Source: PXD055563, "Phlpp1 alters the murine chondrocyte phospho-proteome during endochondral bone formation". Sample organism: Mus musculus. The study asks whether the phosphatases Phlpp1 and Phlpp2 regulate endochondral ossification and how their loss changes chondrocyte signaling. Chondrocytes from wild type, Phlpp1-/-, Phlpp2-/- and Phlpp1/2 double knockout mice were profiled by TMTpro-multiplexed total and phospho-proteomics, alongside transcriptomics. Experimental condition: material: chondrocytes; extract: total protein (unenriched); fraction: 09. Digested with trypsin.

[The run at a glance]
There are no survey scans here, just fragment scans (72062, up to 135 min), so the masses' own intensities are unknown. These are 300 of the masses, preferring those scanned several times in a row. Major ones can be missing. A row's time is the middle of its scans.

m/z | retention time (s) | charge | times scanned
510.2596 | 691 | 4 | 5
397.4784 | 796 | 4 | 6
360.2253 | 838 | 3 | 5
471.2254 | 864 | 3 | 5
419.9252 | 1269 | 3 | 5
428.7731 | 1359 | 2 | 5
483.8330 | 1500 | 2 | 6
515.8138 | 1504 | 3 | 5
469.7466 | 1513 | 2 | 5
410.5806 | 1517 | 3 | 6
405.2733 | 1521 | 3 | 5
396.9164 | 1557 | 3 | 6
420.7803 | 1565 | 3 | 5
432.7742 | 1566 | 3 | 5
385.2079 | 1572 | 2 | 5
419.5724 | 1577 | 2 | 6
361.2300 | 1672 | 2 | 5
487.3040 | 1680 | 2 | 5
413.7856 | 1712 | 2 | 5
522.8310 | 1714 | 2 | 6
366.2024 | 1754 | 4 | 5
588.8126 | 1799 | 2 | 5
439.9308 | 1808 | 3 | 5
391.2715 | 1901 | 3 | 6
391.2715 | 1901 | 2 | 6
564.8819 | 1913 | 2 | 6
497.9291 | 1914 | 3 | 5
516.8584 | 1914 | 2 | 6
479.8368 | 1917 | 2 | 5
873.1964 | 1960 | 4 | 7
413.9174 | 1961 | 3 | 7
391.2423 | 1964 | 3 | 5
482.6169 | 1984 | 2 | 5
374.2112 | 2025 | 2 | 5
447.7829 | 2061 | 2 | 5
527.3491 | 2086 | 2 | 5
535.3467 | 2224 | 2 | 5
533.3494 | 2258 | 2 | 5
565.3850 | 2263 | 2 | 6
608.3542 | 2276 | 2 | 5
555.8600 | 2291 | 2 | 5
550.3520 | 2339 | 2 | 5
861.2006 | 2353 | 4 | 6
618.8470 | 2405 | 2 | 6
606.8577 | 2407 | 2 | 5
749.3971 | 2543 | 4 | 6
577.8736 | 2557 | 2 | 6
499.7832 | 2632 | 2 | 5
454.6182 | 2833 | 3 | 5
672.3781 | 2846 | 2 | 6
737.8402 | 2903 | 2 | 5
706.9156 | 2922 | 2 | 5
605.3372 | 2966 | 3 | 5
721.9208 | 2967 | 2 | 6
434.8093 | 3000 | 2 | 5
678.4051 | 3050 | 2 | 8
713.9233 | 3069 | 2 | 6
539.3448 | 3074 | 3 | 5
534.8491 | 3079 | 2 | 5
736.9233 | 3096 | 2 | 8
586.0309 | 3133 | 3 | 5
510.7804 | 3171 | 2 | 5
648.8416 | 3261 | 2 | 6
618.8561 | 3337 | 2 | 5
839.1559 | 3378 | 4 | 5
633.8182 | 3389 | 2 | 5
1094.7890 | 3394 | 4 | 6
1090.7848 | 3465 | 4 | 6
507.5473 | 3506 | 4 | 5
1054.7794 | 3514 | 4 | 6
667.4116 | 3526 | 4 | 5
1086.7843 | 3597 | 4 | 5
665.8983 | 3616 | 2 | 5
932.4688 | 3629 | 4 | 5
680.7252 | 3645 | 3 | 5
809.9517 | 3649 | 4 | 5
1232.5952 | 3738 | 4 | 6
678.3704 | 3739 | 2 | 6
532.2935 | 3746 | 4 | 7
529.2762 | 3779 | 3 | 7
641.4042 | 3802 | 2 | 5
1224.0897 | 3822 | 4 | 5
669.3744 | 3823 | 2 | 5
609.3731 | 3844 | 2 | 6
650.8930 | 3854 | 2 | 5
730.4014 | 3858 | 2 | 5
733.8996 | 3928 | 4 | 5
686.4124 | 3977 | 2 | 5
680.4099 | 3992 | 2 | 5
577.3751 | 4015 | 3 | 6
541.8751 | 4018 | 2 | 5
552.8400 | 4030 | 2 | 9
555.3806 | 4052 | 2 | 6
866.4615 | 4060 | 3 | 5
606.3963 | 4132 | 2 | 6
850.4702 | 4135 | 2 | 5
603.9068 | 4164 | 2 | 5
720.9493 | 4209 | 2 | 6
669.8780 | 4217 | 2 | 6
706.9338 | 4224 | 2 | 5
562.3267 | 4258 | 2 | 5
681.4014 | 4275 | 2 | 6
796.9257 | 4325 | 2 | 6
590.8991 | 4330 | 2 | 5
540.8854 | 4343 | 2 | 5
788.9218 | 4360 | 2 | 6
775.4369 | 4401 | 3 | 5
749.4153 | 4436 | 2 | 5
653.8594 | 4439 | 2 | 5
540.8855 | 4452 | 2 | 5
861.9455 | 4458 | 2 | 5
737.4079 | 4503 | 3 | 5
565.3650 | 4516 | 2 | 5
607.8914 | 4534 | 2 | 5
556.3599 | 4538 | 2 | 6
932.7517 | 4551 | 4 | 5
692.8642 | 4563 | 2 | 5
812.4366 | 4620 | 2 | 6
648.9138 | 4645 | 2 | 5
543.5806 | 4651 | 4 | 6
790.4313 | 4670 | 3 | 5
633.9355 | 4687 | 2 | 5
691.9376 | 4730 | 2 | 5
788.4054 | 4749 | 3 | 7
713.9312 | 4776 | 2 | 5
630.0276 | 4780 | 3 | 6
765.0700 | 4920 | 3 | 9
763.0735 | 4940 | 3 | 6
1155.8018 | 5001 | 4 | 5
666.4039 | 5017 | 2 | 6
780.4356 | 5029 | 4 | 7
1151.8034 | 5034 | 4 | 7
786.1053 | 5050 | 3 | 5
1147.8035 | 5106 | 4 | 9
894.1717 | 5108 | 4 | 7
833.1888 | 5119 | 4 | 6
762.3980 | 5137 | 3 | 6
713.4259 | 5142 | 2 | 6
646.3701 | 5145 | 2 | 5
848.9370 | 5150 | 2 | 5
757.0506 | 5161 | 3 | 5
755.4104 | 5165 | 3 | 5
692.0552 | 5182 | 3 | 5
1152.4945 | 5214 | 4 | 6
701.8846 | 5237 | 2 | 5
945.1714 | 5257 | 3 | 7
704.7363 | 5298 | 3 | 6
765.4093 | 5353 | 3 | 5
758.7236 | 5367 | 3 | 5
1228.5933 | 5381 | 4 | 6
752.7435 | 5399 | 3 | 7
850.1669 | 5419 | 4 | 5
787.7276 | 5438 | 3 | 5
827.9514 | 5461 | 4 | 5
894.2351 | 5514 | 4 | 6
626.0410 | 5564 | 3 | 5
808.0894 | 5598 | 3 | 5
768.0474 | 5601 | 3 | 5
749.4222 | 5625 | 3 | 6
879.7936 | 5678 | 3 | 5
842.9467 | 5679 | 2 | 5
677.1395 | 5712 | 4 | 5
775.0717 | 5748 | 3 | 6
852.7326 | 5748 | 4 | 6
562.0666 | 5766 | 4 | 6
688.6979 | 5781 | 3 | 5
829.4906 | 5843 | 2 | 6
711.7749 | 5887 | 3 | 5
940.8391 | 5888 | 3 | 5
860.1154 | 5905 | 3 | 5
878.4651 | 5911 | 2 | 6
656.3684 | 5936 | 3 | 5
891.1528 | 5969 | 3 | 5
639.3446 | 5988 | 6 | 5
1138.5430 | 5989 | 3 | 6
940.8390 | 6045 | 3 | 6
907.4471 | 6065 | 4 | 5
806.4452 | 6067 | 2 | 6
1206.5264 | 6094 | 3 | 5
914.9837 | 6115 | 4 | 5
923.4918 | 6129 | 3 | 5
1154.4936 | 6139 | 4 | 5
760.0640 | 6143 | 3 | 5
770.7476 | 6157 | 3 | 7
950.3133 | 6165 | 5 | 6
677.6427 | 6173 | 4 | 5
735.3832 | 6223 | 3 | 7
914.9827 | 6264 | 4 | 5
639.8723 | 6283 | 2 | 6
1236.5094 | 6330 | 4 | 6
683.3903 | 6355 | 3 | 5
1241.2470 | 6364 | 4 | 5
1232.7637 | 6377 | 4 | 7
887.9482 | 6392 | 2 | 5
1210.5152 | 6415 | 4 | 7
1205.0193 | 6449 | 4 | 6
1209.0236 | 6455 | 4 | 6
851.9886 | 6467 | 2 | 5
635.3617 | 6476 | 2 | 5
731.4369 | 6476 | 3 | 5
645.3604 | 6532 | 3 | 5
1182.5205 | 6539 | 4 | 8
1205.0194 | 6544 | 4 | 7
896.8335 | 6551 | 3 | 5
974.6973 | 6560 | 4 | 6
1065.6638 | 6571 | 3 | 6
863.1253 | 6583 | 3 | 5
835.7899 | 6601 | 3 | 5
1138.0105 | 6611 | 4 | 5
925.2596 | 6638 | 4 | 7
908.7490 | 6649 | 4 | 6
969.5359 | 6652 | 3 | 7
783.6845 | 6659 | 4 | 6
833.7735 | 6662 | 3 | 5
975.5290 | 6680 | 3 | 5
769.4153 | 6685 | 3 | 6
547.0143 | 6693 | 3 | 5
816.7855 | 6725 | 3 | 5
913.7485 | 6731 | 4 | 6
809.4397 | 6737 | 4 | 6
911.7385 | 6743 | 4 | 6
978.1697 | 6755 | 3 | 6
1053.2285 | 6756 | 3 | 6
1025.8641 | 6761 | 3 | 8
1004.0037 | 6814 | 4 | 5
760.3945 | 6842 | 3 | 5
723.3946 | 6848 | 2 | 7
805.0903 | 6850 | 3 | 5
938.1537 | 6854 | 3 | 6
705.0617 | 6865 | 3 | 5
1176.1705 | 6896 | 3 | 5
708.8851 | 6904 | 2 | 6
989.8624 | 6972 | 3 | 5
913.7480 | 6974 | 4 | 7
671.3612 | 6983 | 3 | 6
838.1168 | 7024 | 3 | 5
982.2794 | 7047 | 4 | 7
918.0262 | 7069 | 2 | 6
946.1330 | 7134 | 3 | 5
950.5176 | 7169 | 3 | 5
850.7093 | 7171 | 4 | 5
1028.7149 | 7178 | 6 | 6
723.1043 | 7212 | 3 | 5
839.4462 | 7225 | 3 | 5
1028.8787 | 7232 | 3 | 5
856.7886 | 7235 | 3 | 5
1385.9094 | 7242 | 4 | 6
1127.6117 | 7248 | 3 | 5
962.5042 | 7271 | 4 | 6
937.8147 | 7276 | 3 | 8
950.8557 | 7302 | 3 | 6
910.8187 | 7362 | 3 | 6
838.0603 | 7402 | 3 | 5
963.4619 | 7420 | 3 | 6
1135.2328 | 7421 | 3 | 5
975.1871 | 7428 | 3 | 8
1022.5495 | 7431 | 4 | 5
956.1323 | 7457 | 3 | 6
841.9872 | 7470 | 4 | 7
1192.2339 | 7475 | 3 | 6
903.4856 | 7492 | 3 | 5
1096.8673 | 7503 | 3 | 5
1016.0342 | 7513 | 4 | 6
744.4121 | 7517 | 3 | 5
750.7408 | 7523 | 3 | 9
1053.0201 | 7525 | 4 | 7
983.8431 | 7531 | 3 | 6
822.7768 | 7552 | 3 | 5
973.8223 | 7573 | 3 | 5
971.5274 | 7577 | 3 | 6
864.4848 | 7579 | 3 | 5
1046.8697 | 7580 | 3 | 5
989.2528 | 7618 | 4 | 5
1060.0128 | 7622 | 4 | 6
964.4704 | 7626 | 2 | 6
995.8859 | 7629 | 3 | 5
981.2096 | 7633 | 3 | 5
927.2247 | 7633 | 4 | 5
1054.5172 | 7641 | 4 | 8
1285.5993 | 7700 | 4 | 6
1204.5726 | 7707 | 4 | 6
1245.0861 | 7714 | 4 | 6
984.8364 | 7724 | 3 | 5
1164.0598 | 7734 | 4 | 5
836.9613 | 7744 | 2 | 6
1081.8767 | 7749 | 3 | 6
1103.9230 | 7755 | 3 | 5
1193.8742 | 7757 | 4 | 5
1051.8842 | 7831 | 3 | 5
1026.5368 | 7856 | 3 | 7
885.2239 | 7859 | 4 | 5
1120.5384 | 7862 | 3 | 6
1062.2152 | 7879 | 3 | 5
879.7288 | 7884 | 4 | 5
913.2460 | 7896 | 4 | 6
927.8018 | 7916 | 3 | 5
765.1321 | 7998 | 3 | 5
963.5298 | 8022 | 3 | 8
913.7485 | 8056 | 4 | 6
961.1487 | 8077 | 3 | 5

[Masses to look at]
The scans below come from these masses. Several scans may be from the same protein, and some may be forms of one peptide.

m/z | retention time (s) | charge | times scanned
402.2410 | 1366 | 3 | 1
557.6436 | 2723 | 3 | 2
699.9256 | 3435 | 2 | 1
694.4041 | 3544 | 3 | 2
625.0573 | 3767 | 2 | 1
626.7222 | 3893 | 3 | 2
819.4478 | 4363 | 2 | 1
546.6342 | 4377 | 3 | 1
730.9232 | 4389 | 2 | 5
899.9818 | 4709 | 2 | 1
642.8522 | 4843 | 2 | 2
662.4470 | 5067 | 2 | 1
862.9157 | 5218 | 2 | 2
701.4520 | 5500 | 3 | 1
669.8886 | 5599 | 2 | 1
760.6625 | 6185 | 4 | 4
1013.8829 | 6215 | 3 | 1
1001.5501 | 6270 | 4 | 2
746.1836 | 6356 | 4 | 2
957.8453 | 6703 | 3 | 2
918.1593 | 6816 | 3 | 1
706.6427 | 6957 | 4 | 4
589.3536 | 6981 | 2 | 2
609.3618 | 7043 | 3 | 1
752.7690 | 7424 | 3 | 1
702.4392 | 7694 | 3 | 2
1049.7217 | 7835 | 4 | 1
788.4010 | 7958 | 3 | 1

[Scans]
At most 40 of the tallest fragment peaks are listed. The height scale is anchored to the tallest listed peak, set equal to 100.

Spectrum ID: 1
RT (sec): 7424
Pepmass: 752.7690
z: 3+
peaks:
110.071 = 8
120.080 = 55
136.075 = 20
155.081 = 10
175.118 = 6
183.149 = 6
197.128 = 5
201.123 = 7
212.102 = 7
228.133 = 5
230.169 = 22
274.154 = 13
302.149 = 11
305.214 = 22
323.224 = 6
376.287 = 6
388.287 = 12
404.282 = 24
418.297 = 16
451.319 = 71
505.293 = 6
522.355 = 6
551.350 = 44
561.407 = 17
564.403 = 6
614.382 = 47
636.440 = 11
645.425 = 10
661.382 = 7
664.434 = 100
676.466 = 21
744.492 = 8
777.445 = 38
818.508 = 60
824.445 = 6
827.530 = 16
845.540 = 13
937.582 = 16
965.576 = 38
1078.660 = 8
Identified fragments: y1+ +K[TMTpro] 451.319; y2+ +Y 614.382; y3+ +Y 777.445; b1+ +[TMTpro]-V 404.282; b2+ +F 551.350; b3+ +L 664.434; b5+ +PG 818.508; b6+ +F 965.576; b7+ +L 1078.660; a1+ 376.287; a3+ 636.440; a6+ 937.582; int. PG 155.081; int. LS 201.123; int. NL 228.133; int. PGF 302.149; imm F 120.080; imm Y 136.075; whole tag 305.214
Peptide call: [TMTpro]-VFLPGFLSSNLYYK[TMTpro] - 0.99
From: A-kinase anchor protein 10, mitochondrial (Akap10, O88845)

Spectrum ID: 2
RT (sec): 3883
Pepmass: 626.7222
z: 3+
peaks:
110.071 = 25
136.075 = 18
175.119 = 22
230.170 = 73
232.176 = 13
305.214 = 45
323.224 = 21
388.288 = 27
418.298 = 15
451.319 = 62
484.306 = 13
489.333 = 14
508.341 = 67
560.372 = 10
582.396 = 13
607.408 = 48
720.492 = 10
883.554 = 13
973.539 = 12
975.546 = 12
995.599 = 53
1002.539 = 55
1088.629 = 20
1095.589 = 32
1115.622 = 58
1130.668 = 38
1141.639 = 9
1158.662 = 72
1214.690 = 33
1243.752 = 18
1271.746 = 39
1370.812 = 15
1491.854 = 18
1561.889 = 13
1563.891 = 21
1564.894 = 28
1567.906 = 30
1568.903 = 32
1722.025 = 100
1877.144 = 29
Identified fragments: y1+ +K[TMTpro] 451.319; y2+ +G 508.341; y3+ +V 607.408; y4+ +I 720.492; y5+ +Y 883.554; y7+ +EE 1141.639; b3+ +[TMTpro]-K[TMTpro]EE 995.599; b4+ +Y 1158.662; b5+ +I 1271.746; b6+ +V 1370.812; a4+ 1130.668; a5+ 1243.752; imm Y 136.075; whole tag 305.214
Peptide call: [TMTpro]-K[TMTpro]EEYIVGK[TMTpro] - 0.99
From: A-kinase anchor protein 1, mitochondrial (Akap1, O08715)

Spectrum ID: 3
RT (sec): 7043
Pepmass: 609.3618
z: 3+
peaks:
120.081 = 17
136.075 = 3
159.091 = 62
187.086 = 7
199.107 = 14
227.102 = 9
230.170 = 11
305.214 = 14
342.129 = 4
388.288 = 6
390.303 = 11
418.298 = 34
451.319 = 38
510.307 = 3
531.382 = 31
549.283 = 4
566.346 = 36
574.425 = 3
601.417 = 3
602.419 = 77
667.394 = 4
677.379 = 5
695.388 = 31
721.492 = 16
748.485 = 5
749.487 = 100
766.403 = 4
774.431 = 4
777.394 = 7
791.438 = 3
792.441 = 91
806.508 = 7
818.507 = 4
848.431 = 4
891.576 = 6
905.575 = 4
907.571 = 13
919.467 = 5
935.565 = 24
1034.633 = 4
Identified fragments: y1+ +K[TMTpro] 451.319; y2+ +D 566.346; y3+ +E 695.388; y4+ +P 792.441; b1+ +[TMTpro]-I 418.298; b2+ +I 531.382; b3+ +A 602.419; b4+ +F 749.487; b5+ +W 935.565; b6+ +V 1034.633; y3-H2O+ 677.379; y4-H2O+ 774.431; a1+ 390.303; a3+ 574.425; a4+ 721.492; a5+ 907.571; int. PE-CO 199.107; int. PE 227.102; int. PED 342.129; imm F 120.081; imm W 159.091; whole tag 305.214
Peptide call: [TMTpro]-IIAFWVPEDK[TMTpro] - 0.99
From: Eukaryotic translation initiation factor 3 subunit B (Eif3b, Q8JZQ9)

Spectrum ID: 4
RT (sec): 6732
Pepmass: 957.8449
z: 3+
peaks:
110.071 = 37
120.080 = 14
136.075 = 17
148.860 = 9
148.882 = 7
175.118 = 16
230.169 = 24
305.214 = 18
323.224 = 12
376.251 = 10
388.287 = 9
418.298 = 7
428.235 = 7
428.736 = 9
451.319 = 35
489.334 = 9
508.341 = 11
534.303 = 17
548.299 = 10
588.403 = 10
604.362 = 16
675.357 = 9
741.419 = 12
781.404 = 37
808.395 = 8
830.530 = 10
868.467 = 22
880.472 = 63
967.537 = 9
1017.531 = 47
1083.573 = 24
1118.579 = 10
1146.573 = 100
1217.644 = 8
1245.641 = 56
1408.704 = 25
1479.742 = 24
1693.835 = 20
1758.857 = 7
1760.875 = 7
Identified fragments: nothing assigned
Peptide call: unassigned

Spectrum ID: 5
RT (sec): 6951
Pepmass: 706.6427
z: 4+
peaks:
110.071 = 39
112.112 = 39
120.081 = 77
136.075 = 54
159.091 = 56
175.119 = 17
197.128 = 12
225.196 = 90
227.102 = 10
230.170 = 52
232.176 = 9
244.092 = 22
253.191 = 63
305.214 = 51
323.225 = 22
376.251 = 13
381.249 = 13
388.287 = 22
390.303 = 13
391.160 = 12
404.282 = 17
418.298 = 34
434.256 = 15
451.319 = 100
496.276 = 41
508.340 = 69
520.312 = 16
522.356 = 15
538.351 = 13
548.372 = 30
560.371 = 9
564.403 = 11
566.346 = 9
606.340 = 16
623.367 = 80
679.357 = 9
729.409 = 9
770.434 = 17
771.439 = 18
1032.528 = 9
Identified fragments: nothing assigned
Peptide call: no peptide assigned

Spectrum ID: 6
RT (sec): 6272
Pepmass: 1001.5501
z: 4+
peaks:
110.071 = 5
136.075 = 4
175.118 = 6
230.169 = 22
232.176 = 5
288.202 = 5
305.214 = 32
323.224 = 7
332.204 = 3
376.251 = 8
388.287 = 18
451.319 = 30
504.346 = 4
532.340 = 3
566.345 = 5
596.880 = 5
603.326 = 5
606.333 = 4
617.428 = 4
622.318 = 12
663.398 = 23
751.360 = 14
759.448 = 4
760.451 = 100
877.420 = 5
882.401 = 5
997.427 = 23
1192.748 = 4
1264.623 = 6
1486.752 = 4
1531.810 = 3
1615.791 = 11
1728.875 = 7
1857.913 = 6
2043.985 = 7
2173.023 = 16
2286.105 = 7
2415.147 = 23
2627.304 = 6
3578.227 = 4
Identified fragments: y1+ +K[TMTpro] 451.319; y2+ +D 566.345; y3+ +P 663.398; y3++ 332.204; y4+ +P 760.451; y5+ +K[TMTpro] 1192.748; y5++ 596.880; b1+ +[TMTpro]-A 376.251; b3+ +MD 622.318; b4+ +E 751.360; b5+ +M 882.401; b6+ +N[Deamidated] 997.427; b8+ +GK[TMTpro] 1486.752; b9+ +E 1615.791; b10+ +I 1728.875; b11+ +E 1857.913; b13+ +GE 2043.985; b14+ +E 2173.023; b15+ +I 2286.105; b16+ +E 2415.147; b17++ +I 1264.623; b18+ +V 2627.304; int. AK[TMTpro] 504.346; int. LAK[TMTpro] 617.428; whole tag 305.214
Peptide call: [TMTpro]-AMDEMN[Deamidated]GK[TMTpro]EIEGEEIEIVLAK[TMTpro]PPDK[TMTpro] - 0.99
From: Heterogeneous nuclear ribonucleoprotein Q (Hnrnpr, Q8VHM5)

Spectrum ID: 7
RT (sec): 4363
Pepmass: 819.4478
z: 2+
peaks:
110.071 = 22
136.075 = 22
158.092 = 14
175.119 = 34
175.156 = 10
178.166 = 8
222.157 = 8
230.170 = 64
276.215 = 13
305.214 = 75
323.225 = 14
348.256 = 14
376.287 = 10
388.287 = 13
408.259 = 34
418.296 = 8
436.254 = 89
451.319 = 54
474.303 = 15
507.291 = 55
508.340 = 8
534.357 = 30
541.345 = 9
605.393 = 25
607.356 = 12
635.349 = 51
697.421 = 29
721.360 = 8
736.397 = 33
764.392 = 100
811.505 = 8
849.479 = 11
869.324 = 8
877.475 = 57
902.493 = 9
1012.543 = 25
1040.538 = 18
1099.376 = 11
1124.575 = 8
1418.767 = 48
Identified fragments: y1+ +K[TMTpro] 451.319; b1+ +[TMTpro]-M 436.254; b2+ +A 507.291; b3+ +Q 635.349; b4+ +E 764.392; b5+ +L 877.475; b6+ +Y 1040.538; y2-CH4SO+ 534.357; y3-CH4SO+ 697.421; a1+ 408.259; a3+ 607.356; a4+ 736.397; a5+ 849.479; a6+ 1012.543; imm Y 136.075; whole tag 305.214
Peptide call: [TMTpro]-MAQELYM[Oxidation]K[TMTpro] - 0.99
From: Eukaryotic translation initiation factor 3 subunit B (Eif3b, Q8JZQ9)

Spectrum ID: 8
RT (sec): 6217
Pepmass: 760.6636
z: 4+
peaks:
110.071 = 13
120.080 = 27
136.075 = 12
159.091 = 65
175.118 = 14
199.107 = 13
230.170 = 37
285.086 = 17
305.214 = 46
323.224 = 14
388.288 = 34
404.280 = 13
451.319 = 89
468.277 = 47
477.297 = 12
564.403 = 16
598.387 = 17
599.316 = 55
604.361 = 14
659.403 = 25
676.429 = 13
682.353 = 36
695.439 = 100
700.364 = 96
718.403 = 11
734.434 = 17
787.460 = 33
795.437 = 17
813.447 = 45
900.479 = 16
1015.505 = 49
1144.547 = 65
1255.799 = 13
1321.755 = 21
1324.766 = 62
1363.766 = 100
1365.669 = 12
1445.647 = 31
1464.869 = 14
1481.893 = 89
Identified fragments: y1+ +K[TMTpro] 451.319; y2+ +F 598.387; y3+ +P 695.439; y5+ +K[TMTpro]Q 1255.799; y7+ +PE 1481.893; b1+ +[TMTpro]-Y 468.277; b2+ +M 599.316; b3+ +T 700.364; b4+ +I 813.447; b5+ +S 900.479; b6+ +D 1015.505; b7+ +E 1144.547; b9+ +WD 1445.647; y7-NH3+ 1464.869; b3-H2O+ 682.353; b4-H2O+ 795.437; int. PEK[TMTpro] 659.403; int. PEK[TMTpro]Q 787.460; imm F 120.080; imm Y 136.075; imm W 159.091; whole tag 305.214
Peptide call: [TMTpro]-YMTISDEWDIPEK[TMTpro]QPFK[TMTpro] - 0.99
From: Eukaryotic translation initiation factor 3 subunit B (Eif3b, Q8JZQ9)

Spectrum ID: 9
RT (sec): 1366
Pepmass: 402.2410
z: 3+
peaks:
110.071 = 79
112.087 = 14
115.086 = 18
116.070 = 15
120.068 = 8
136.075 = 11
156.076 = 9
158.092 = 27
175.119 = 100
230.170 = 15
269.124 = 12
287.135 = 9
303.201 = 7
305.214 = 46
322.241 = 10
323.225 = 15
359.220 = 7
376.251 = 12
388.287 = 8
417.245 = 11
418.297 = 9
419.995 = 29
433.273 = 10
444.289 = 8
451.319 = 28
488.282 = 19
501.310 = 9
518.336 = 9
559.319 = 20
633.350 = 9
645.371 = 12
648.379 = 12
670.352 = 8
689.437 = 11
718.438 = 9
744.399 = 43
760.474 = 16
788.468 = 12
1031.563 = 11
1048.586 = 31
Identified fragments: y1+ +R 175.119; y3+ +LE 417.245; y4+ +A 488.282; y5+ +A 559.319; y7+ +GQ 744.399; b2+ +[TMTpro]-RG 518.336; b4++ +QA 359.220; b5+ +A 788.468; y1-NH3+ 158.092; y2-NH3+ 287.135; y6-NH3+ 670.352; b2-NH3+ 501.310; a5+ 760.474; imm R-NH3 112.087; whole tag 305.214
Peptide call: [TMTpro]-RGQAALER - 0.99
From: Large ribosomal subunit protein uL13 (Rpl13a, P19253)

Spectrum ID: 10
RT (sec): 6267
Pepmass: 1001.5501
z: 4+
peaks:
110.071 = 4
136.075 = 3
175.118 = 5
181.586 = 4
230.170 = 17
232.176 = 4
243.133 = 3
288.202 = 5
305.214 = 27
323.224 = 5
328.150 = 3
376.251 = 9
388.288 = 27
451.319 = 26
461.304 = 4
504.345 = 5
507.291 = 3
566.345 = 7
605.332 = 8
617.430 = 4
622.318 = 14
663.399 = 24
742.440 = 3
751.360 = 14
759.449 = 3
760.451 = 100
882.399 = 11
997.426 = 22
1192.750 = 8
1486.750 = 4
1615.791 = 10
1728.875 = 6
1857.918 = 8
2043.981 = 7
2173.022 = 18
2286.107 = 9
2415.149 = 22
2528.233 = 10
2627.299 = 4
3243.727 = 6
The same precursor as scan 6 and at about the same time. Recurring here: that scan's b15+, b16+, b18+, y1+, y2+, y3+, y4+ and y5+.
Identified fragments: y1+ +K[TMTpro] 451.319; y2+ +D 566.345; y3+ +P 663.399; y4+ +P 760.451; y5+ +K[TMTpro] 1192.750; b1+ +[TMTpro]-A 376.251; b2+ +M 507.291; b3+ +D 622.318; b4+ +E 751.360; b5+ +M 882.399; b6+ +N[Deamidated] 997.426; b8+ +GK[TMTpro] 1486.750; b9+ +E 1615.791; b10+ +I 1728.875; b11+ +E 1857.918; b13+ +GE 2043.981; b14+ +E 2173.022; b15+ +I 2286.107; b16+ +E 2415.149; b17+ +I 2528.233; b18+ +V 2627.299; b21+ +LAK[TMTpro] 3243.727; y4-H2O+ 742.440; int. EI 243.133; int. AK[TMTpro] 504.345; int. LAK[TMTpro] 617.430; whole tag 305.214
Peptide call: [TMTpro]-AMDEMN[Deamidated]GK[TMTpro]EIEGEEIEIVLAK[TMTpro]PPDK[TMTpro] - 0.99
From: Heterogeneous nuclear ribonucleoprotein Q (Hnrnpr, Q8VHM5)

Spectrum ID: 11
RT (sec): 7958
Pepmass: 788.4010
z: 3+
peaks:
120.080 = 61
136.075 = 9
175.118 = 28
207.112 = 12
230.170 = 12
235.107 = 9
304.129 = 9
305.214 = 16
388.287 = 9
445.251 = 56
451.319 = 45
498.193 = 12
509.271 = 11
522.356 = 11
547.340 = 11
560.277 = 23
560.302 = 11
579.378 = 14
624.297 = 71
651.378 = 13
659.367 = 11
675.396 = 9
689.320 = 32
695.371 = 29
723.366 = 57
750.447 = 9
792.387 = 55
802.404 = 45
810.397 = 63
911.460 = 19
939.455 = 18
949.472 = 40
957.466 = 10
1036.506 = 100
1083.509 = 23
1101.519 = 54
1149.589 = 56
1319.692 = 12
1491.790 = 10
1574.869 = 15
Identified fragments: y1+ +R 175.118; y4+ +AAQ 445.251; y5+ +D 560.277; y6+ +E 689.320; y7+ +I 802.404; y8+ +F 949.472; y9+ +S 1036.506; y10+ +L 1149.589; y12+ +GI 1319.692; b2+ +[TMTpro]-GM[Oxidation] 509.271; b3+ +D 624.297; b4+ +V 723.366; b5+ +S 810.397; b6+ +F 957.466; b8+ +SG 1101.519; b3-CH4SO+ 560.302; b4-CH4SO+ 659.367; b5-H2O+ 792.387; b6-H2O+ 939.455; b8-H2O+ 1083.509; a4+ 695.371; int. SF-CO 207.112; int. SF 235.107; imm F 120.080; whole tag 305.214
Peptide call: [TMTpro]-GM[Oxidation]DVSFSGILSFIEDAAQR - 0.99
From: tRNA N6-adenosine threonylcarbamoyltransferase (Osgep, Q8BWU5)

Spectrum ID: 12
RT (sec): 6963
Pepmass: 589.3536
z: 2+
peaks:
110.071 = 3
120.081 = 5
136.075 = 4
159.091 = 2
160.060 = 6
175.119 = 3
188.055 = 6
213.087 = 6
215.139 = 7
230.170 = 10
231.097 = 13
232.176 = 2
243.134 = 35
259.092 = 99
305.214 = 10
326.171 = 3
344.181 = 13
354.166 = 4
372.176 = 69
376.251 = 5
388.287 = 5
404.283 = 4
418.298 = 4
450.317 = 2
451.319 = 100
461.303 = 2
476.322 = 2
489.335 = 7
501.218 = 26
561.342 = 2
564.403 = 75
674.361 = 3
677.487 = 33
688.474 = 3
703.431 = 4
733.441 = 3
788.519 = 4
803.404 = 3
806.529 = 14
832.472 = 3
Identified fragments: y1+ +K[TMTpro] 451.319; y2+ +L 564.403; y3+ +L 677.487; y4+ +E 806.529; b2+ +EE 259.092; b3+ +L 372.176; b4+ +E 501.218; y4-H2O+ 788.519; b3-H2O+ 354.166; a2+ 231.097; a3+ 344.181; int. EL-CO 215.139; int. EL 243.134; whole tag 305.214
Peptide call: EELELLK[TMTpro] - 0.95
From: Mitochondrial proton/calcium exchanger protein (Letm1, Q9Z2I0)

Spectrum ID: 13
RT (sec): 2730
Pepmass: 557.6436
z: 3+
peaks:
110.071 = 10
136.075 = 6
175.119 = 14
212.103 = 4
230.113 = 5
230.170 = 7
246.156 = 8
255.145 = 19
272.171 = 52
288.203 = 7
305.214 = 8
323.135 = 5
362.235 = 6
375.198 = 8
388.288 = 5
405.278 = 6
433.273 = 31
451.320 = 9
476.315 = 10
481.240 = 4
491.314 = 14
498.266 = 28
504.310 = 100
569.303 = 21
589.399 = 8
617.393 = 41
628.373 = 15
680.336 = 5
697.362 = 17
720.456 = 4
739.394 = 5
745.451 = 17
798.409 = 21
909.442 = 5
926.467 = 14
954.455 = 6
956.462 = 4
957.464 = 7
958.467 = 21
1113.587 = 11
Identified fragments: y1+ +R 175.119; y2+ +P 272.171; y4+ +PE 498.266; y5+ +A 569.303; y6+ +Q 697.362; y7+ +T 798.409; y8+ +Q 926.467; b1+ +[TMTpro]-G 362.235; b2+ +A 433.273; b3+ +A 504.310; b4+ +L 617.393; b5+ +Q 745.451; y2-NH3+ 255.145; y4-NH3+ 481.240; y6-NH3+ 680.336; y8-NH3+ 909.442; a2+ 405.278; a3+ 476.315; a4+ 589.399; int. QT-H2O 212.103; int. QT 230.113; whole tag 305.214
Peptide call: [TMTpro]-GAALQQTQAPEPR - 0.99
From: Microtubule-associated protein 1A (Map1a, Q9QYR6)

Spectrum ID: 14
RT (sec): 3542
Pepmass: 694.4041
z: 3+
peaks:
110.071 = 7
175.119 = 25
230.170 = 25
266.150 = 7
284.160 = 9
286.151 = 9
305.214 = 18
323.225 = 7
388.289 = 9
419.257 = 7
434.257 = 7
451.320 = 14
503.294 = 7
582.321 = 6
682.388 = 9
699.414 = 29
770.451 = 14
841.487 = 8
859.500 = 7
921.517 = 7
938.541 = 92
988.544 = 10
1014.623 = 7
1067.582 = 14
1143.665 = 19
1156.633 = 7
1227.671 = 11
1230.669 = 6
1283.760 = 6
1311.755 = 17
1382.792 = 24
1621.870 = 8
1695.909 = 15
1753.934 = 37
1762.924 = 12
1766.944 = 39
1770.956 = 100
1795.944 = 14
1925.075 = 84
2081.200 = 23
Identified fragments: y1+ +K[TMTpro] 451.320; y6+ 1014.623; y7+ +E 1143.665; b1+ +[TMTpro]-N 419.257; b5+ 938.541; b6+ +E 1067.582; b5-NH3+ 921.517; precursor+ 2081.200; imm H 110.071; whole tag 305.214
Peptide call: [TMTpro]-NDILREAEILHK[TMTpro] and a sodium ion in place of a proton (+21.982 Da), position not fixed by the fragments - 0.35
From: Receptor-interacting serine/threonine-protein kinase 2 (Ripk2, P58801), if the peptide is right

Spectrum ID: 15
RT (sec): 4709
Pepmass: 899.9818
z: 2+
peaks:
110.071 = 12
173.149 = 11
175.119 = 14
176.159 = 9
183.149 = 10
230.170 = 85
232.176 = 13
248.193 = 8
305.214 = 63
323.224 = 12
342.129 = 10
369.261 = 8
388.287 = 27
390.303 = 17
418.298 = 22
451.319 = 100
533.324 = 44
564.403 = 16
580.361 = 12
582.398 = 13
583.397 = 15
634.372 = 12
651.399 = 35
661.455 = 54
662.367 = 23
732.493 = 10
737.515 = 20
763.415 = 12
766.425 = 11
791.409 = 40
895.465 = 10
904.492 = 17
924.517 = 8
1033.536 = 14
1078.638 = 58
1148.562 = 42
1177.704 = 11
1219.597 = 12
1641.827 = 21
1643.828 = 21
Identified fragments: y1+ +K[TMTpro] 451.319; y2+ +E 580.361; y3+ +A 651.399; y4+ +D 766.425; y5+ +E 895.465; b1+ +[TMTpro]-L 418.298; b2+ +D 533.324; b3+ +E 662.367; b4+ +E 791.409; b5+ +L 904.492; b6+ +E 1033.536; b7+ +D 1148.562; b8+ +A 1219.597; a1+ 390.303; a3+ 634.372; a4+ 763.415; whole tag 305.214
Peptide call: [TMTpro]-LDEELEDAEK[TMTpro] - 0.99
From: 26S proteasome non-ATPase regulatory subunit 6 (Psmd6, Q99JI4)

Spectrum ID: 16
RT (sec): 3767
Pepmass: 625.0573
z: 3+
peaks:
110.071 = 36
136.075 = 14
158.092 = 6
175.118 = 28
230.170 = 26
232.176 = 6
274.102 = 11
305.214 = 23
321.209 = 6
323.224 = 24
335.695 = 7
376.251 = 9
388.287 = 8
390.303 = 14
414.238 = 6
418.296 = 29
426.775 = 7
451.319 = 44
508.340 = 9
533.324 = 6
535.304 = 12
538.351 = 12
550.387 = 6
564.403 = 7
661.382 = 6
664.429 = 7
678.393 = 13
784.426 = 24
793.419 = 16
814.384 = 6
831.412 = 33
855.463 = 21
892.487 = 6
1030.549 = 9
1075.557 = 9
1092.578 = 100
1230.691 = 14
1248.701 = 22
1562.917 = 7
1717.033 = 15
Identified fragments: y1+ +K[TMTpro] 451.319; y2+ +G 508.340; b2++ +[TMTpro]-K[TMTpro]D 426.775; whole tag 305.214
Peptide call: [TMTpro]-K[TMTpro]DTAVELGK[TMTpro] - 0.90
From: Microtubule-associated protein 1A (Map1a, Q9QYR6)

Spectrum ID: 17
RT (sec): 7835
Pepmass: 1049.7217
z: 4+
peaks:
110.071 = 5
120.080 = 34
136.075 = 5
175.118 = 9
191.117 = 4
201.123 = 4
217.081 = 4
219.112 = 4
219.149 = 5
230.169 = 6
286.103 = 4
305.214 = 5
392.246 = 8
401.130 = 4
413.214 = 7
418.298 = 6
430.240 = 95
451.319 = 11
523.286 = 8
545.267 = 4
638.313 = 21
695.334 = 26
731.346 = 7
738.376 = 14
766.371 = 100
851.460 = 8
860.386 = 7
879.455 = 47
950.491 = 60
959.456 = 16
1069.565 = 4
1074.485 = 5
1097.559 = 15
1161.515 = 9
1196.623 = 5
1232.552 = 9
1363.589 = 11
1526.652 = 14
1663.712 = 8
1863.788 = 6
Identified fragments: y1+ +R 175.118; y4+ +PTG 430.240; y5+ +D 545.267; y6+ +W 731.346; y7+ +E 860.386; y8+ +V 959.456; y9+ +D 1074.485; y10+ +S 1161.515; y11+ +A 1232.552; y12+ +M 1363.589; y13+ +Y 1526.652; y14+ +H 1663.712; y16+ +AE 1863.788; b1+ +[TMTpro]-S 392.246; b2+ +M 523.286; b3+ +N[Deamidated] 638.313; b4+ +G 695.334; b5+ +A 766.371; b6+ +L 879.455; b7+ +A 950.491; b8+ +F 1097.559; b9+ +V 1196.623; y4-NH3+ 413.214; a5+ 738.376; a6+ 851.460; a8+ 1069.565; int. AF-CO 191.117; int. TV 201.123; int. DT 217.081; int. AF 219.112; imm H 110.071; imm F 120.080; imm Y 136.075; whole tag 305.214
Peptide call: [TMTpro]-SMN[Deamidated]GALAFVDTSDC[Carbamidomethyl]TVMNIAEHYMASDVEWDPTGR - 0.99
From: Eukaryotic translation initiation factor 3 subunit B (Eif3b, Q8JZQ9)

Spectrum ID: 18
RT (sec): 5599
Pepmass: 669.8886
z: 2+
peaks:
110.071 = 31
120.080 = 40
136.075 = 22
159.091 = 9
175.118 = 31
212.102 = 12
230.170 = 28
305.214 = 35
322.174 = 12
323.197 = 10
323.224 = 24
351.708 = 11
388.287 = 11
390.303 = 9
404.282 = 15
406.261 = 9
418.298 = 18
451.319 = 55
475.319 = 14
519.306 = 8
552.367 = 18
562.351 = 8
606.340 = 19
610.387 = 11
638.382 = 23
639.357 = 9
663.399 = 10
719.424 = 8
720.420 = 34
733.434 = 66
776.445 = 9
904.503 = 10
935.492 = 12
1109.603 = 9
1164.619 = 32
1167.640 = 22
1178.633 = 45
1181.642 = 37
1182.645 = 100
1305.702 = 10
Identified fragments: y1+ +R 175.118; y6+ 733.434; y8+ +SD 935.492; b1+ +[TMTpro]-V 404.282; b3+ +SD 606.340; b4+ +L 719.424; b5+ +G 776.445; b6+ +Q 904.503; imm F 120.080; whole tag 305.214
Peptide call: [TMTpro]-VSDLGQFIR - 0.99
From: A-kinase anchor protein 10, mitochondrial (Akap10, O88845)

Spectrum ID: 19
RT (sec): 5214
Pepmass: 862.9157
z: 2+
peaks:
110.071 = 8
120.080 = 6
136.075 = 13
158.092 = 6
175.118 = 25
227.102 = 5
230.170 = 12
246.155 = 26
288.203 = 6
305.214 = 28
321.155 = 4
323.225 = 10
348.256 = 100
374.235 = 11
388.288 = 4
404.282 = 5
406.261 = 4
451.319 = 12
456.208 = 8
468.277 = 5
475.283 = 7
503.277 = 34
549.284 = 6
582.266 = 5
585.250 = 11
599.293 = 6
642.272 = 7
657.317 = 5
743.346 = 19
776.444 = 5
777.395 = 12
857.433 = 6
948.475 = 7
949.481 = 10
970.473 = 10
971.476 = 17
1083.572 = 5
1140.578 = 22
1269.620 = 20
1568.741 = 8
Identified fragments: y1+ +R 175.118; y4+ +NFY 599.293; y6+ +SG 743.346; y8+ +NI 970.473; y10+ +GI 1140.578; y11+ +E 1269.620; b1+ +[TMTpro]-C[Trioxidation] 456.208; b2+ +E 585.250; b3+ +G 642.272; y1-NH3+ 158.092; y2-NH3+ 321.155; y4-NH3+ 582.266; imm F 120.080; imm Y 136.075; whole tag 305.214
Peptide call: [TMTpro]-C[Trioxidation]EGINISGNFYR - 0.90
From: Large ribosomal subunit protein uL13 (Rpl13a, P19253)

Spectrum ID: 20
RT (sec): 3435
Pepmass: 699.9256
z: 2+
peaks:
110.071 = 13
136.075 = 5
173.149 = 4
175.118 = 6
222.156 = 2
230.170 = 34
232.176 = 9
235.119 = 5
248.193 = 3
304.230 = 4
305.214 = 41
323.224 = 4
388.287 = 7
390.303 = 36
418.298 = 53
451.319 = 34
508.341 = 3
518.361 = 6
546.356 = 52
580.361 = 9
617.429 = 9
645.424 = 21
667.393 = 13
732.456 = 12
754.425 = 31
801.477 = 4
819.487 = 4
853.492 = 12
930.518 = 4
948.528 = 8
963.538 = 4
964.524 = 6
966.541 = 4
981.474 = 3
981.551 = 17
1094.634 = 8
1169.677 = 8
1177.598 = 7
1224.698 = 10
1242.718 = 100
Identified fragments: y1+ +K[TMTpro] 451.319; y2+ +E 580.361; y3+ +S 667.393; y4+ +S 754.425; y5+ +V 853.492; y6+ +Q 981.551; b1+ +[TMTpro]-I 418.298; b2+ +Q 546.356; b3+ +V 645.424; b4+ +S 732.456; b5+ +S 819.487; b6+ +E 948.528; y6-H2O+ 963.538; y6-NH3+ 964.524; b5-H2O+ 801.477; b6-H2O+ 930.518; a1+ 390.303; a2+ 518.361; a3+ 617.429; whole tag 305.214
Peptide call: [TMTpro]-IQVSSEK[TMTpro] - 0.99
From: Cell cycle and apoptosis regulator protein 2 (Ccar2, Q8VDP4)

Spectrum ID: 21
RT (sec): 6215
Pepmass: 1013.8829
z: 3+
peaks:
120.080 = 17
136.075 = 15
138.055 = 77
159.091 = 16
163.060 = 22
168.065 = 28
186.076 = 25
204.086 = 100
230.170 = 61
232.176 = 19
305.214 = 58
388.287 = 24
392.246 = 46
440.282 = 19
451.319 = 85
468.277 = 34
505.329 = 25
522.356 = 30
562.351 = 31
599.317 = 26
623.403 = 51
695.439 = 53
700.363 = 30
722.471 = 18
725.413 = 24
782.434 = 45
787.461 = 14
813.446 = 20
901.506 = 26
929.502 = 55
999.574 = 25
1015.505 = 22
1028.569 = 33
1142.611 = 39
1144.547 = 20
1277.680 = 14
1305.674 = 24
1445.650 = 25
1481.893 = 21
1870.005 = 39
The same neutral mass as scan 8, in a different charge state and at about the same time. The peaks in common include scan 8's b3+, b4+, b6+, b7+, b9+, y1+, y3+ and y7+.
Identified fragments: y1+ +K[TMTpro] 451.319; y3+ +PF 695.439; y7+ 1481.893; b1+ +[TMTpro]-Y 468.277; b2+ +M 599.317; b3+ +T 700.363; b4+ +I 813.446; b6+ +SD 1015.505; b7+ +E 1144.547; b9+ +WD 1445.650; y16-H2O++ 1277.680; a1+ 440.282; int. PEK[TMTpro]Q 787.461; imm F 120.080; imm Y 136.075; imm W 159.091; whole tag 305.214
Peptide call: [TMTpro]-YMTISDEWDIPEK[TMTpro]QPFK[TMTpro] - 0.99
From: Eukaryotic translation initiation factor 3 subunit B (Eif3b, Q8JZQ9)

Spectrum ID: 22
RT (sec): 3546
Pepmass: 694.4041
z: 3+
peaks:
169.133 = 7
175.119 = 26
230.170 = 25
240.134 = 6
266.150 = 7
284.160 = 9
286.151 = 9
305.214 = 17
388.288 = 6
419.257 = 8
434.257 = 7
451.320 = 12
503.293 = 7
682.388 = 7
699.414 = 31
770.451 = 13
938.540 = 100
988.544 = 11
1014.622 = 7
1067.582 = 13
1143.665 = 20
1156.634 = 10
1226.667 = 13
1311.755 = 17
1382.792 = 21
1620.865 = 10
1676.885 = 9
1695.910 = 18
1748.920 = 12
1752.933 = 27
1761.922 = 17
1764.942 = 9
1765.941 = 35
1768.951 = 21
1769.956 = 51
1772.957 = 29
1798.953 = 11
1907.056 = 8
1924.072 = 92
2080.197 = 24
Identified fragments: nothing assigned
Peptide call: none found

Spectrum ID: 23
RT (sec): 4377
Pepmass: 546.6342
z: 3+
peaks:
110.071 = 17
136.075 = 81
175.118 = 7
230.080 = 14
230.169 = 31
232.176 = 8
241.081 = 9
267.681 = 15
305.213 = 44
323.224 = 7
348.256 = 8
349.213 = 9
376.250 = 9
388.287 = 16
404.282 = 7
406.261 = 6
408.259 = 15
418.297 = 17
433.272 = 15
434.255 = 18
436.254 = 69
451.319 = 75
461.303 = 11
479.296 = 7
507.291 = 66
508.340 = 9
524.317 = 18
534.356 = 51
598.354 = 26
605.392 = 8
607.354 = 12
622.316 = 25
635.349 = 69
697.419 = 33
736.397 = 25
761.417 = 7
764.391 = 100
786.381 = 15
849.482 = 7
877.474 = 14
The same neutral mass as scan 7, at another charge and at about the same time. The peaks in common include scan 7's b1+, b2+, b3+, b4+, b5+ and y1+.
Identified fragments: y1+ +K[TMTpro] 451.319; y2+ +M[Oxidation] 598.354; y3+ +Y 761.417; b1+ +[TMTpro]-M 436.254; b2+ +A 507.291; b3+ +Q 635.349; b4+ +E 764.391; b5+ +L 877.474; y2-CH4SO+ 534.356; y3-CH4SO+ 697.419; a1+ 408.259; a2+ 479.296; a3+ 607.354; a4+ 736.397; a5+ 849.482; imm Y 136.075; whole tag 305.213
Peptide call: [TMTpro]-MAQELYM[Oxidation]K[TMTpro] - 0.99
From: Eukaryotic translation initiation factor 3 subunit B (Eif3b, Q8JZQ9)

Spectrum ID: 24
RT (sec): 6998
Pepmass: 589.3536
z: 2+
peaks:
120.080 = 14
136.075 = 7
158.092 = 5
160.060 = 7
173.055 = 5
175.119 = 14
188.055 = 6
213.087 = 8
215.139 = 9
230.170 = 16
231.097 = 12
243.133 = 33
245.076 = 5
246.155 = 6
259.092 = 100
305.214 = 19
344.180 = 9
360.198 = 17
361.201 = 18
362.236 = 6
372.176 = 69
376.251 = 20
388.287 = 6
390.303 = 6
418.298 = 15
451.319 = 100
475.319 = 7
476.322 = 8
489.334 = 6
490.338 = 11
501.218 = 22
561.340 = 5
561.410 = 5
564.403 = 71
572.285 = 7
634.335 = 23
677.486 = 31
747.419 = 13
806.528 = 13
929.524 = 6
Same precursor as scan 12. The peaks in common include that scan's b2+, b3+, b4+, y1+, y2+, y3+ and y4+.
Identified fragments: y1+ +K[TMTpro] 451.319; y2+ +L 564.403; y3+ +L 677.486; y4+ +E 806.528; b2+ +EE 259.092; b3+ +L 372.176; b4+ +E 501.218; a2+ 231.097; a3+ 344.180; int. EL-CO 215.139; int. EL 243.133; whole tag 305.214
Peptide call: EELELLK[TMTpro] - 0.95
From: Mitochondrial proton/calcium exchanger protein (Letm1, Q9Z2I0)

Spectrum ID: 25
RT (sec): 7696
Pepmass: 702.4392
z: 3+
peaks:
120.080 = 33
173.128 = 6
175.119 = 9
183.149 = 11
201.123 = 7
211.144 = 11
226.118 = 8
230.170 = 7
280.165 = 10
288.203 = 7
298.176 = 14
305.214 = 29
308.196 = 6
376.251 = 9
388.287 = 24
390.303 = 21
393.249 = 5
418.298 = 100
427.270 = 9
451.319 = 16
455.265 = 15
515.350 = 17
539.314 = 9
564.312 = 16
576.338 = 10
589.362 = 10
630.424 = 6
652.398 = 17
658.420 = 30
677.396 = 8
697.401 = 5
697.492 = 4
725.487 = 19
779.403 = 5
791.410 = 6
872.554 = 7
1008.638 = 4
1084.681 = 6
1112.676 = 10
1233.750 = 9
Identified fragments: y5+ 576.338; y6+ +K[TMTpro] 1008.638; y8+ +PQ 1233.750; b1+ +[TMTpro]-I 418.298; b2+ +P 515.350; b4+ +PL 725.487; b5+ +F 872.554; a1+ 390.303; a4+ 697.492; int. PLS-H2O 280.165; int. PLS 298.176; int. PPL 308.196; int. PPLF 455.265; int. PQK[TMTpro] 658.420; imm F 120.080; whole tag 305.214
Peptide call: [TMTpro]-IPPLFPQK[TMTpro]PLSLF - 0.99
From: Cell cycle and apoptosis regulator protein 2 (Ccar2, Q8VDP4)

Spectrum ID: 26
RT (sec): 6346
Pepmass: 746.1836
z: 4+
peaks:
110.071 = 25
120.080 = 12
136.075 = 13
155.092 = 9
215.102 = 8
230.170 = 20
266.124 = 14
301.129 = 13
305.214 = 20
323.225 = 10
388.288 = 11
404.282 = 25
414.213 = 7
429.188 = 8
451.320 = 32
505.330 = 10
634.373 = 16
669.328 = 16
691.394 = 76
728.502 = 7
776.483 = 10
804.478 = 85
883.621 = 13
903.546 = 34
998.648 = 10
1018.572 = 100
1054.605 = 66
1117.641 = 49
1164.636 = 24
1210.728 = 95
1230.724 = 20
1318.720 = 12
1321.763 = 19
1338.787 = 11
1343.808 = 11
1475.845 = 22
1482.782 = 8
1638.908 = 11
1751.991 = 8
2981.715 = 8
Identified fragments: y1+ +K[TMTpro] 451.320; y2+ +K[TMTpro] 883.621; y3+ +D 998.648; y5+ +PD 1210.728; y6+ +Q 1338.787; y7+ +H 1475.845; y8+ +Y 1638.908; y9+ +L 1751.991; b1+ +[TMTpro]-V 404.282; b2+ +T 505.330; b3+ +E 634.373; b4+ +G 691.394; b5+ +L 804.478; b6+ +V 903.546; b7+ +D 1018.572; b8+ +V 1117.641; b9+ +I 1230.724; b10+ +L 1343.808; y6-NH3+ 1321.763; a5+ 776.483; precursor+ 2981.715; int. VD 215.102; int. HQ 266.124; int. YH 301.129; int. LYH 414.213; int. YHQ 429.188; imm H 110.071; imm Y 136.075; whole tag 305.214
Peptide call: [TMTpro]-VTEGLVDVILYHQPDDK[TMTpro]K[TMTpro] - 0.99
From: Heterogeneous nuclear ribonucleoprotein Q (Hnrnpr, Q8VHM5)

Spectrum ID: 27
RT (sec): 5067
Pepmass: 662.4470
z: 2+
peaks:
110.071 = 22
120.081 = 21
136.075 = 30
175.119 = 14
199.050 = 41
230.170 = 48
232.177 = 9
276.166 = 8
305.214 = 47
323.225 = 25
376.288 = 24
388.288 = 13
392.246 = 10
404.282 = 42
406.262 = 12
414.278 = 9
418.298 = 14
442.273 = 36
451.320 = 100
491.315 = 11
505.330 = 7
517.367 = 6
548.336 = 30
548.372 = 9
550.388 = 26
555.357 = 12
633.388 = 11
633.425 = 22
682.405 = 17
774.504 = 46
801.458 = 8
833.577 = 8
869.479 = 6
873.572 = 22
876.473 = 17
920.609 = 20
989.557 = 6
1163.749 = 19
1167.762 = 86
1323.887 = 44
Identified fragments: y1+ +K[TMTpro] 451.320; y2+ +V 550.388; y5+ +GIL 833.577; y6+ +S 920.609; b1+ +[TMTpro]-V 404.282; b2+ +S 491.315; b3+ +G 548.336; b5+ +IL 774.504; b6+ +V 873.572; a1+ 376.288; precursor+ 1323.887; whole tag 305.214
Peptide call: [TMTpro]-VSGILVK[TMTpro] - 0.95
From: Cleavage and polyadenylation specificity factor subunit 3 (Cpsf3, Q9QXK7)

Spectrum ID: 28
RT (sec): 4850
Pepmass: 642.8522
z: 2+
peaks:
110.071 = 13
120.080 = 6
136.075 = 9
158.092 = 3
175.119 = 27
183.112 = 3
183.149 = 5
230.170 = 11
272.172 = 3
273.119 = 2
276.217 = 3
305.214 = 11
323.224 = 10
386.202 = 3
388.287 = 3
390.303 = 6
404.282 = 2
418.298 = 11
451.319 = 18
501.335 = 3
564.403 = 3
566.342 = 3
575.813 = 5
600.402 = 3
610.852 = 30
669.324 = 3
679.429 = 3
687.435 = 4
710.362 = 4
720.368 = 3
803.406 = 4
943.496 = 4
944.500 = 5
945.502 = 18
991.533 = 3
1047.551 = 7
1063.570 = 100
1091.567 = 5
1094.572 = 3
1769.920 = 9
Identified fragments: y1+ +R 175.119; y6+ 720.368; b1+ +[TMTpro]-L 418.298; y1-NH3+ 158.092; y2-NH3+ 273.119; y3-NH3+ 386.202; y7-CH4SO+ 803.406; b2-CH4SO+ 501.335; b3-CH4SO+ 600.402; b4-CH4SO+ 687.435; a1+ 390.303; precursor-CH4SO++ 610.852; whole tag 305.214
Peptide call: [TMTpro]-LM[Oxidation]VSMLDR - 0.85
From: Sorcin (Sri, Q6P069)

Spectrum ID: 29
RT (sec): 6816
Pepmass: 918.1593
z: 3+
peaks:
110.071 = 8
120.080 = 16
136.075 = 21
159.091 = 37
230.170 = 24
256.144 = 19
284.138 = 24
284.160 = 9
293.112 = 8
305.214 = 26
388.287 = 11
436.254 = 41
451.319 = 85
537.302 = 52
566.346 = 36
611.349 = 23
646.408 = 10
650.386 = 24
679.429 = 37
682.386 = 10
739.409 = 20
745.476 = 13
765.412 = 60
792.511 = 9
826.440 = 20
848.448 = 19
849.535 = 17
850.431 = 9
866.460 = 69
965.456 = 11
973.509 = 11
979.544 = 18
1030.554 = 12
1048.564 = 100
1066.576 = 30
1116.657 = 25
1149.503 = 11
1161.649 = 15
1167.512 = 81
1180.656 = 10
Identified fragments: y1+ +K[TMTpro] 451.319; y2+ +D 566.346; y3+ +L 679.429; y4+ +L 792.511; y5+ +G 849.535; y8+ +PSM[Oxidation] 1180.656; b1+ +[TMTpro]-M 436.254; b2+ +T 537.302; b3+ +L 650.386; b4+ +D 765.412; b5+ +T 866.460; b6+ +L 979.544; b7+ +S 1066.576; y8-CH4SO+ 1116.657; b5-H2O+ 848.448; b7-H2O+ 1048.564; b8-H2O+ 1161.649; int. YE 293.112; imm Y 136.075; whole tag 305.214
Peptide call: [TMTpro]-MTLDTLSIYETPSM[Oxidation]GLLDK[TMTpro] - 0.99
From: Eukaryotic translation initiation factor 3 subunit B (Eif3b, Q8JZQ9)
Another precursor seems to contribute: [TMTpro]-MTPTDDSDPWWAAFSGAC[Carbamidomethyl]K[TMTpro] (3+, m/z 917.77): y2+ 611.349; y3+ 682.386; y4+ 739.409; y5+ 826.440; b5+ 850.431; b6+ 965.456; y6+ 973.509; b8+ 1167.512

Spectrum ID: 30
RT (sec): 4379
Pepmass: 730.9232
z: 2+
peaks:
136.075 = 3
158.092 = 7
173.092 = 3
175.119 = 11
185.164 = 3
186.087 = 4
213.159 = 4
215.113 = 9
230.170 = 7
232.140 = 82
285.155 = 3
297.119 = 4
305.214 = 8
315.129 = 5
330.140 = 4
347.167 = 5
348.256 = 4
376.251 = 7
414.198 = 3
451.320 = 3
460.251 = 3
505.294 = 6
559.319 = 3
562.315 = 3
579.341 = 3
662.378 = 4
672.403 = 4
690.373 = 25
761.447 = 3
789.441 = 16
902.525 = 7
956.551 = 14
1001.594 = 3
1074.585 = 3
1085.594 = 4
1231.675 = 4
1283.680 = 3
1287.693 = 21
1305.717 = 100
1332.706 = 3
Identified fragments: y1+ +R 175.119; y2+ +G 232.140; y3+ +D 347.167; y4+ +L 460.251; y5+ +V 559.319; y6+ +L 672.403; y9+ +GQV 956.551; y10+ +E 1085.594; b1+ +[TMTpro]-A 376.251; b2+ +E 505.294; b3+ +G 562.315; b4+ +Q 690.373; b5+ +V 789.441; b6+ +L 902.525; b7+ +V 1001.594; y1-NH3+ 158.092; y2-NH3+ 215.113; y3-NH3+ 330.140; a1+ 348.256; a4+ 662.378; a5+ 761.447; int. VL-CO 185.164; int. GQ 186.087; int. VL 213.159; int. GQV 285.155; int. EGQ-H2O 297.119; int. EGQ 315.129; int. EGQV 414.198; whole tag 305.214
Peptide call: [TMTpro]-AEGQVLVLDGR - 0.99
From: Large ribosomal subunit protein uL13 (Rpl13a, P19253)

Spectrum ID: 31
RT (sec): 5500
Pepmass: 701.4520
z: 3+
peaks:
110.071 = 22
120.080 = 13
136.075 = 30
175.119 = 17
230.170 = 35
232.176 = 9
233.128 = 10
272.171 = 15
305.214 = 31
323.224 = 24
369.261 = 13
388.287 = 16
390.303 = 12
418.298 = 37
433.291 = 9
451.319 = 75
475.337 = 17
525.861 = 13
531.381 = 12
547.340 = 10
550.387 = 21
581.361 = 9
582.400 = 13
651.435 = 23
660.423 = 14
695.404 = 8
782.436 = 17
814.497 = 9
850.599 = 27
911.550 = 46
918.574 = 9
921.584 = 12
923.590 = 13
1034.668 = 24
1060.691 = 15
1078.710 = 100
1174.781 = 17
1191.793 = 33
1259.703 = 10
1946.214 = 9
Identified fragments: y1+ +K[TMTpro] 451.319; y2+ +V 550.387; y3+ +T 651.435; y4+ +Y 814.497; y5+ +P 911.550; b1++ +[TMTpro]-K[TMTpro] 369.261; b2+ +L 850.599; b3++ +V 475.337; b4+ +E 1078.710; b5+ +L 1191.793; b4-H2O+ 1060.691; imm Y 136.075; whole tag 305.214
Peptide call: [TMTpro]-K[TMTpro]LVELPYTVK[TMTpro] - 0.99
From: tRNA N6-adenosine threonylcarbamoyltransferase (Osgep, Q8BWU5)

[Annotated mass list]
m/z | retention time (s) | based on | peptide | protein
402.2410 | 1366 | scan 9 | [TMTpro]-RGQAALER | Rpl13a
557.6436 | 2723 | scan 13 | [TMTpro]-GAALQQTQAPEPR | Map1a
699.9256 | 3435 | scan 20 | [TMTpro]-IQVSSEK[TMTpro] | Ccar2
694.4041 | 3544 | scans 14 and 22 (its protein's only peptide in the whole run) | [TMTpro]-NDILREAEILHK[TMTpro] and a sodium ion in place of a proton (+21.982 Da), position not fixed by the fragments (only a guess) | Ripk2, if the peptide is right (rests on one peptide)
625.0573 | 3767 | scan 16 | [TMTpro]-K[TMTpro]DTAVELGK[TMTpro] | Map1a
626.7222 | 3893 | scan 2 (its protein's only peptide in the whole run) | [TMTpro]-K[TMTpro]EEYIVGK[TMTpro] | Akap1 (rests on one peptide)
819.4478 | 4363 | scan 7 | [TMTpro]-MAQELYM[Oxidation]K[TMTpro] | Eif3b
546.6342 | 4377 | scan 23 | [TMTpro]-MAQELYM[Oxidation]K[TMTpro] | Eif3b
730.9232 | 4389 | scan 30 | [TMTpro]-AEGQVLVLDGR | Rpl13a
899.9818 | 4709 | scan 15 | [TMTpro]-LDEELEDAEK[TMTpro] | Psmd6
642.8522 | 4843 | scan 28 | [TMTpro]-LM[Oxidation]VSMLDR | Sri
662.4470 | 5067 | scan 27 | [TMTpro]-VSGILVK[TMTpro] | Cpsf3
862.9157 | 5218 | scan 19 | [TMTpro]-C[Trioxidation]EGINISGNFYR | Rpl13a
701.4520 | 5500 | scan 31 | [TMTpro]-K[TMTpro]LVELPYTVK[TMTpro] | Osgep
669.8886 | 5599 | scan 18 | [TMTpro]-VSDLGQFIR | Akap10
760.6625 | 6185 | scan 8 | [TMTpro]-YMTISDEWDIPEK[TMTpro]QPFK[TMTpro] | Eif3b
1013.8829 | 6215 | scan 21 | [TMTpro]-YMTISDEWDIPEK[TMTpro]QPFK[TMTpro] | Eif3b
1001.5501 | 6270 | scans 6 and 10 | [TMTpro]-AMDEMN[Deamidated]GK[TMTpro]EIEGEEIEIVLAK[TMTpro]PPDK[TMTpro] | Hnrnpr
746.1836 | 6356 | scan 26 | [TMTpro]-VTEGLVDVILYHQPDDK[TMTpro]K[TMTpro] | Hnrnpr
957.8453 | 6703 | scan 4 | no label | -
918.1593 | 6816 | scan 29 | [TMTpro]-MTLDTLSIYETPSM[Oxidation]GLLDK[TMTpro] | Eif3b
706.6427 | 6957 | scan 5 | no label | -
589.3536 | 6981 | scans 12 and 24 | EELELLK[TMTpro] | Letm1
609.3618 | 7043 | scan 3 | [TMTpro]-IIAFWVPEDK[TMTpro] | Eif3b
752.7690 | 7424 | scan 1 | [TMTpro]-VFLPGFLSSNLYYK[TMTpro] | Akap10
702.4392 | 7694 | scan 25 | [TMTpro]-IPPLFPQK[TMTpro]PLSLF | Ccar2
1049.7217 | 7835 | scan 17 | [TMTpro]-SMN[Deamidated]GALAFVDTSDC[Carbamidomethyl]TVMNIAEHYMASDVEWDPTGR | Eif3b
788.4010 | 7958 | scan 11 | [TMTpro]-GM[Oxidation]DVSFSGILSFIEDAAQR | Osgep

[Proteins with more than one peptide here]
- Scans 1 and 18: 2 peptides of A-kinase anchor protein 10, mitochondrial (Akap10, O88845). These scans cover residues 490-503 and 591-599 of its 662 residues.
- Scans 3, 7, 8, 17, 21, 23 and 29: 5 peptides of Eukaryotic translation initiation factor 3 subunit B (Eif3b, Q8JZQ9). These scans cover residues 261-277, 430-448, 467-476, 619-653 and 752-759 of its 803 residues.
- Scans 6, 10 and 26: 2 peptides of Heterogeneous nuclear ribonucleoprotein Q (Hnrnpr, Q8VHM5). These scans cover residues 269-286 and 390-414 of its 632 residues.
- Scans 9, 19 and 30: 3 peptides of Large ribosomal subunit protein uL13 (Rpl13a, P19253). These scans cover residues 2-12, 38-49 and 94-101 of its 203 residues.
- Scans 11 and 31: 2 peptides of tRNA N6-adenosine threonylcarbamoyltransferase (Osgep, Q8BWU5). These scans cover residues 189-217 of its 335 residues.
- Scans 13 and 16: 2 peptides of Microtubule-associated protein 1A (Map1a, Q9QYR6). These scans cover residues 1403-1411 and 1438-1450 of its 2776 residues.
- Scans 20 and 25: 2 peptides of Cell cycle and apoptosis regulator protein 2 (Ccar2, Q8VDP4). These scans cover residues 155-167 and 281-287 of its 922 residues.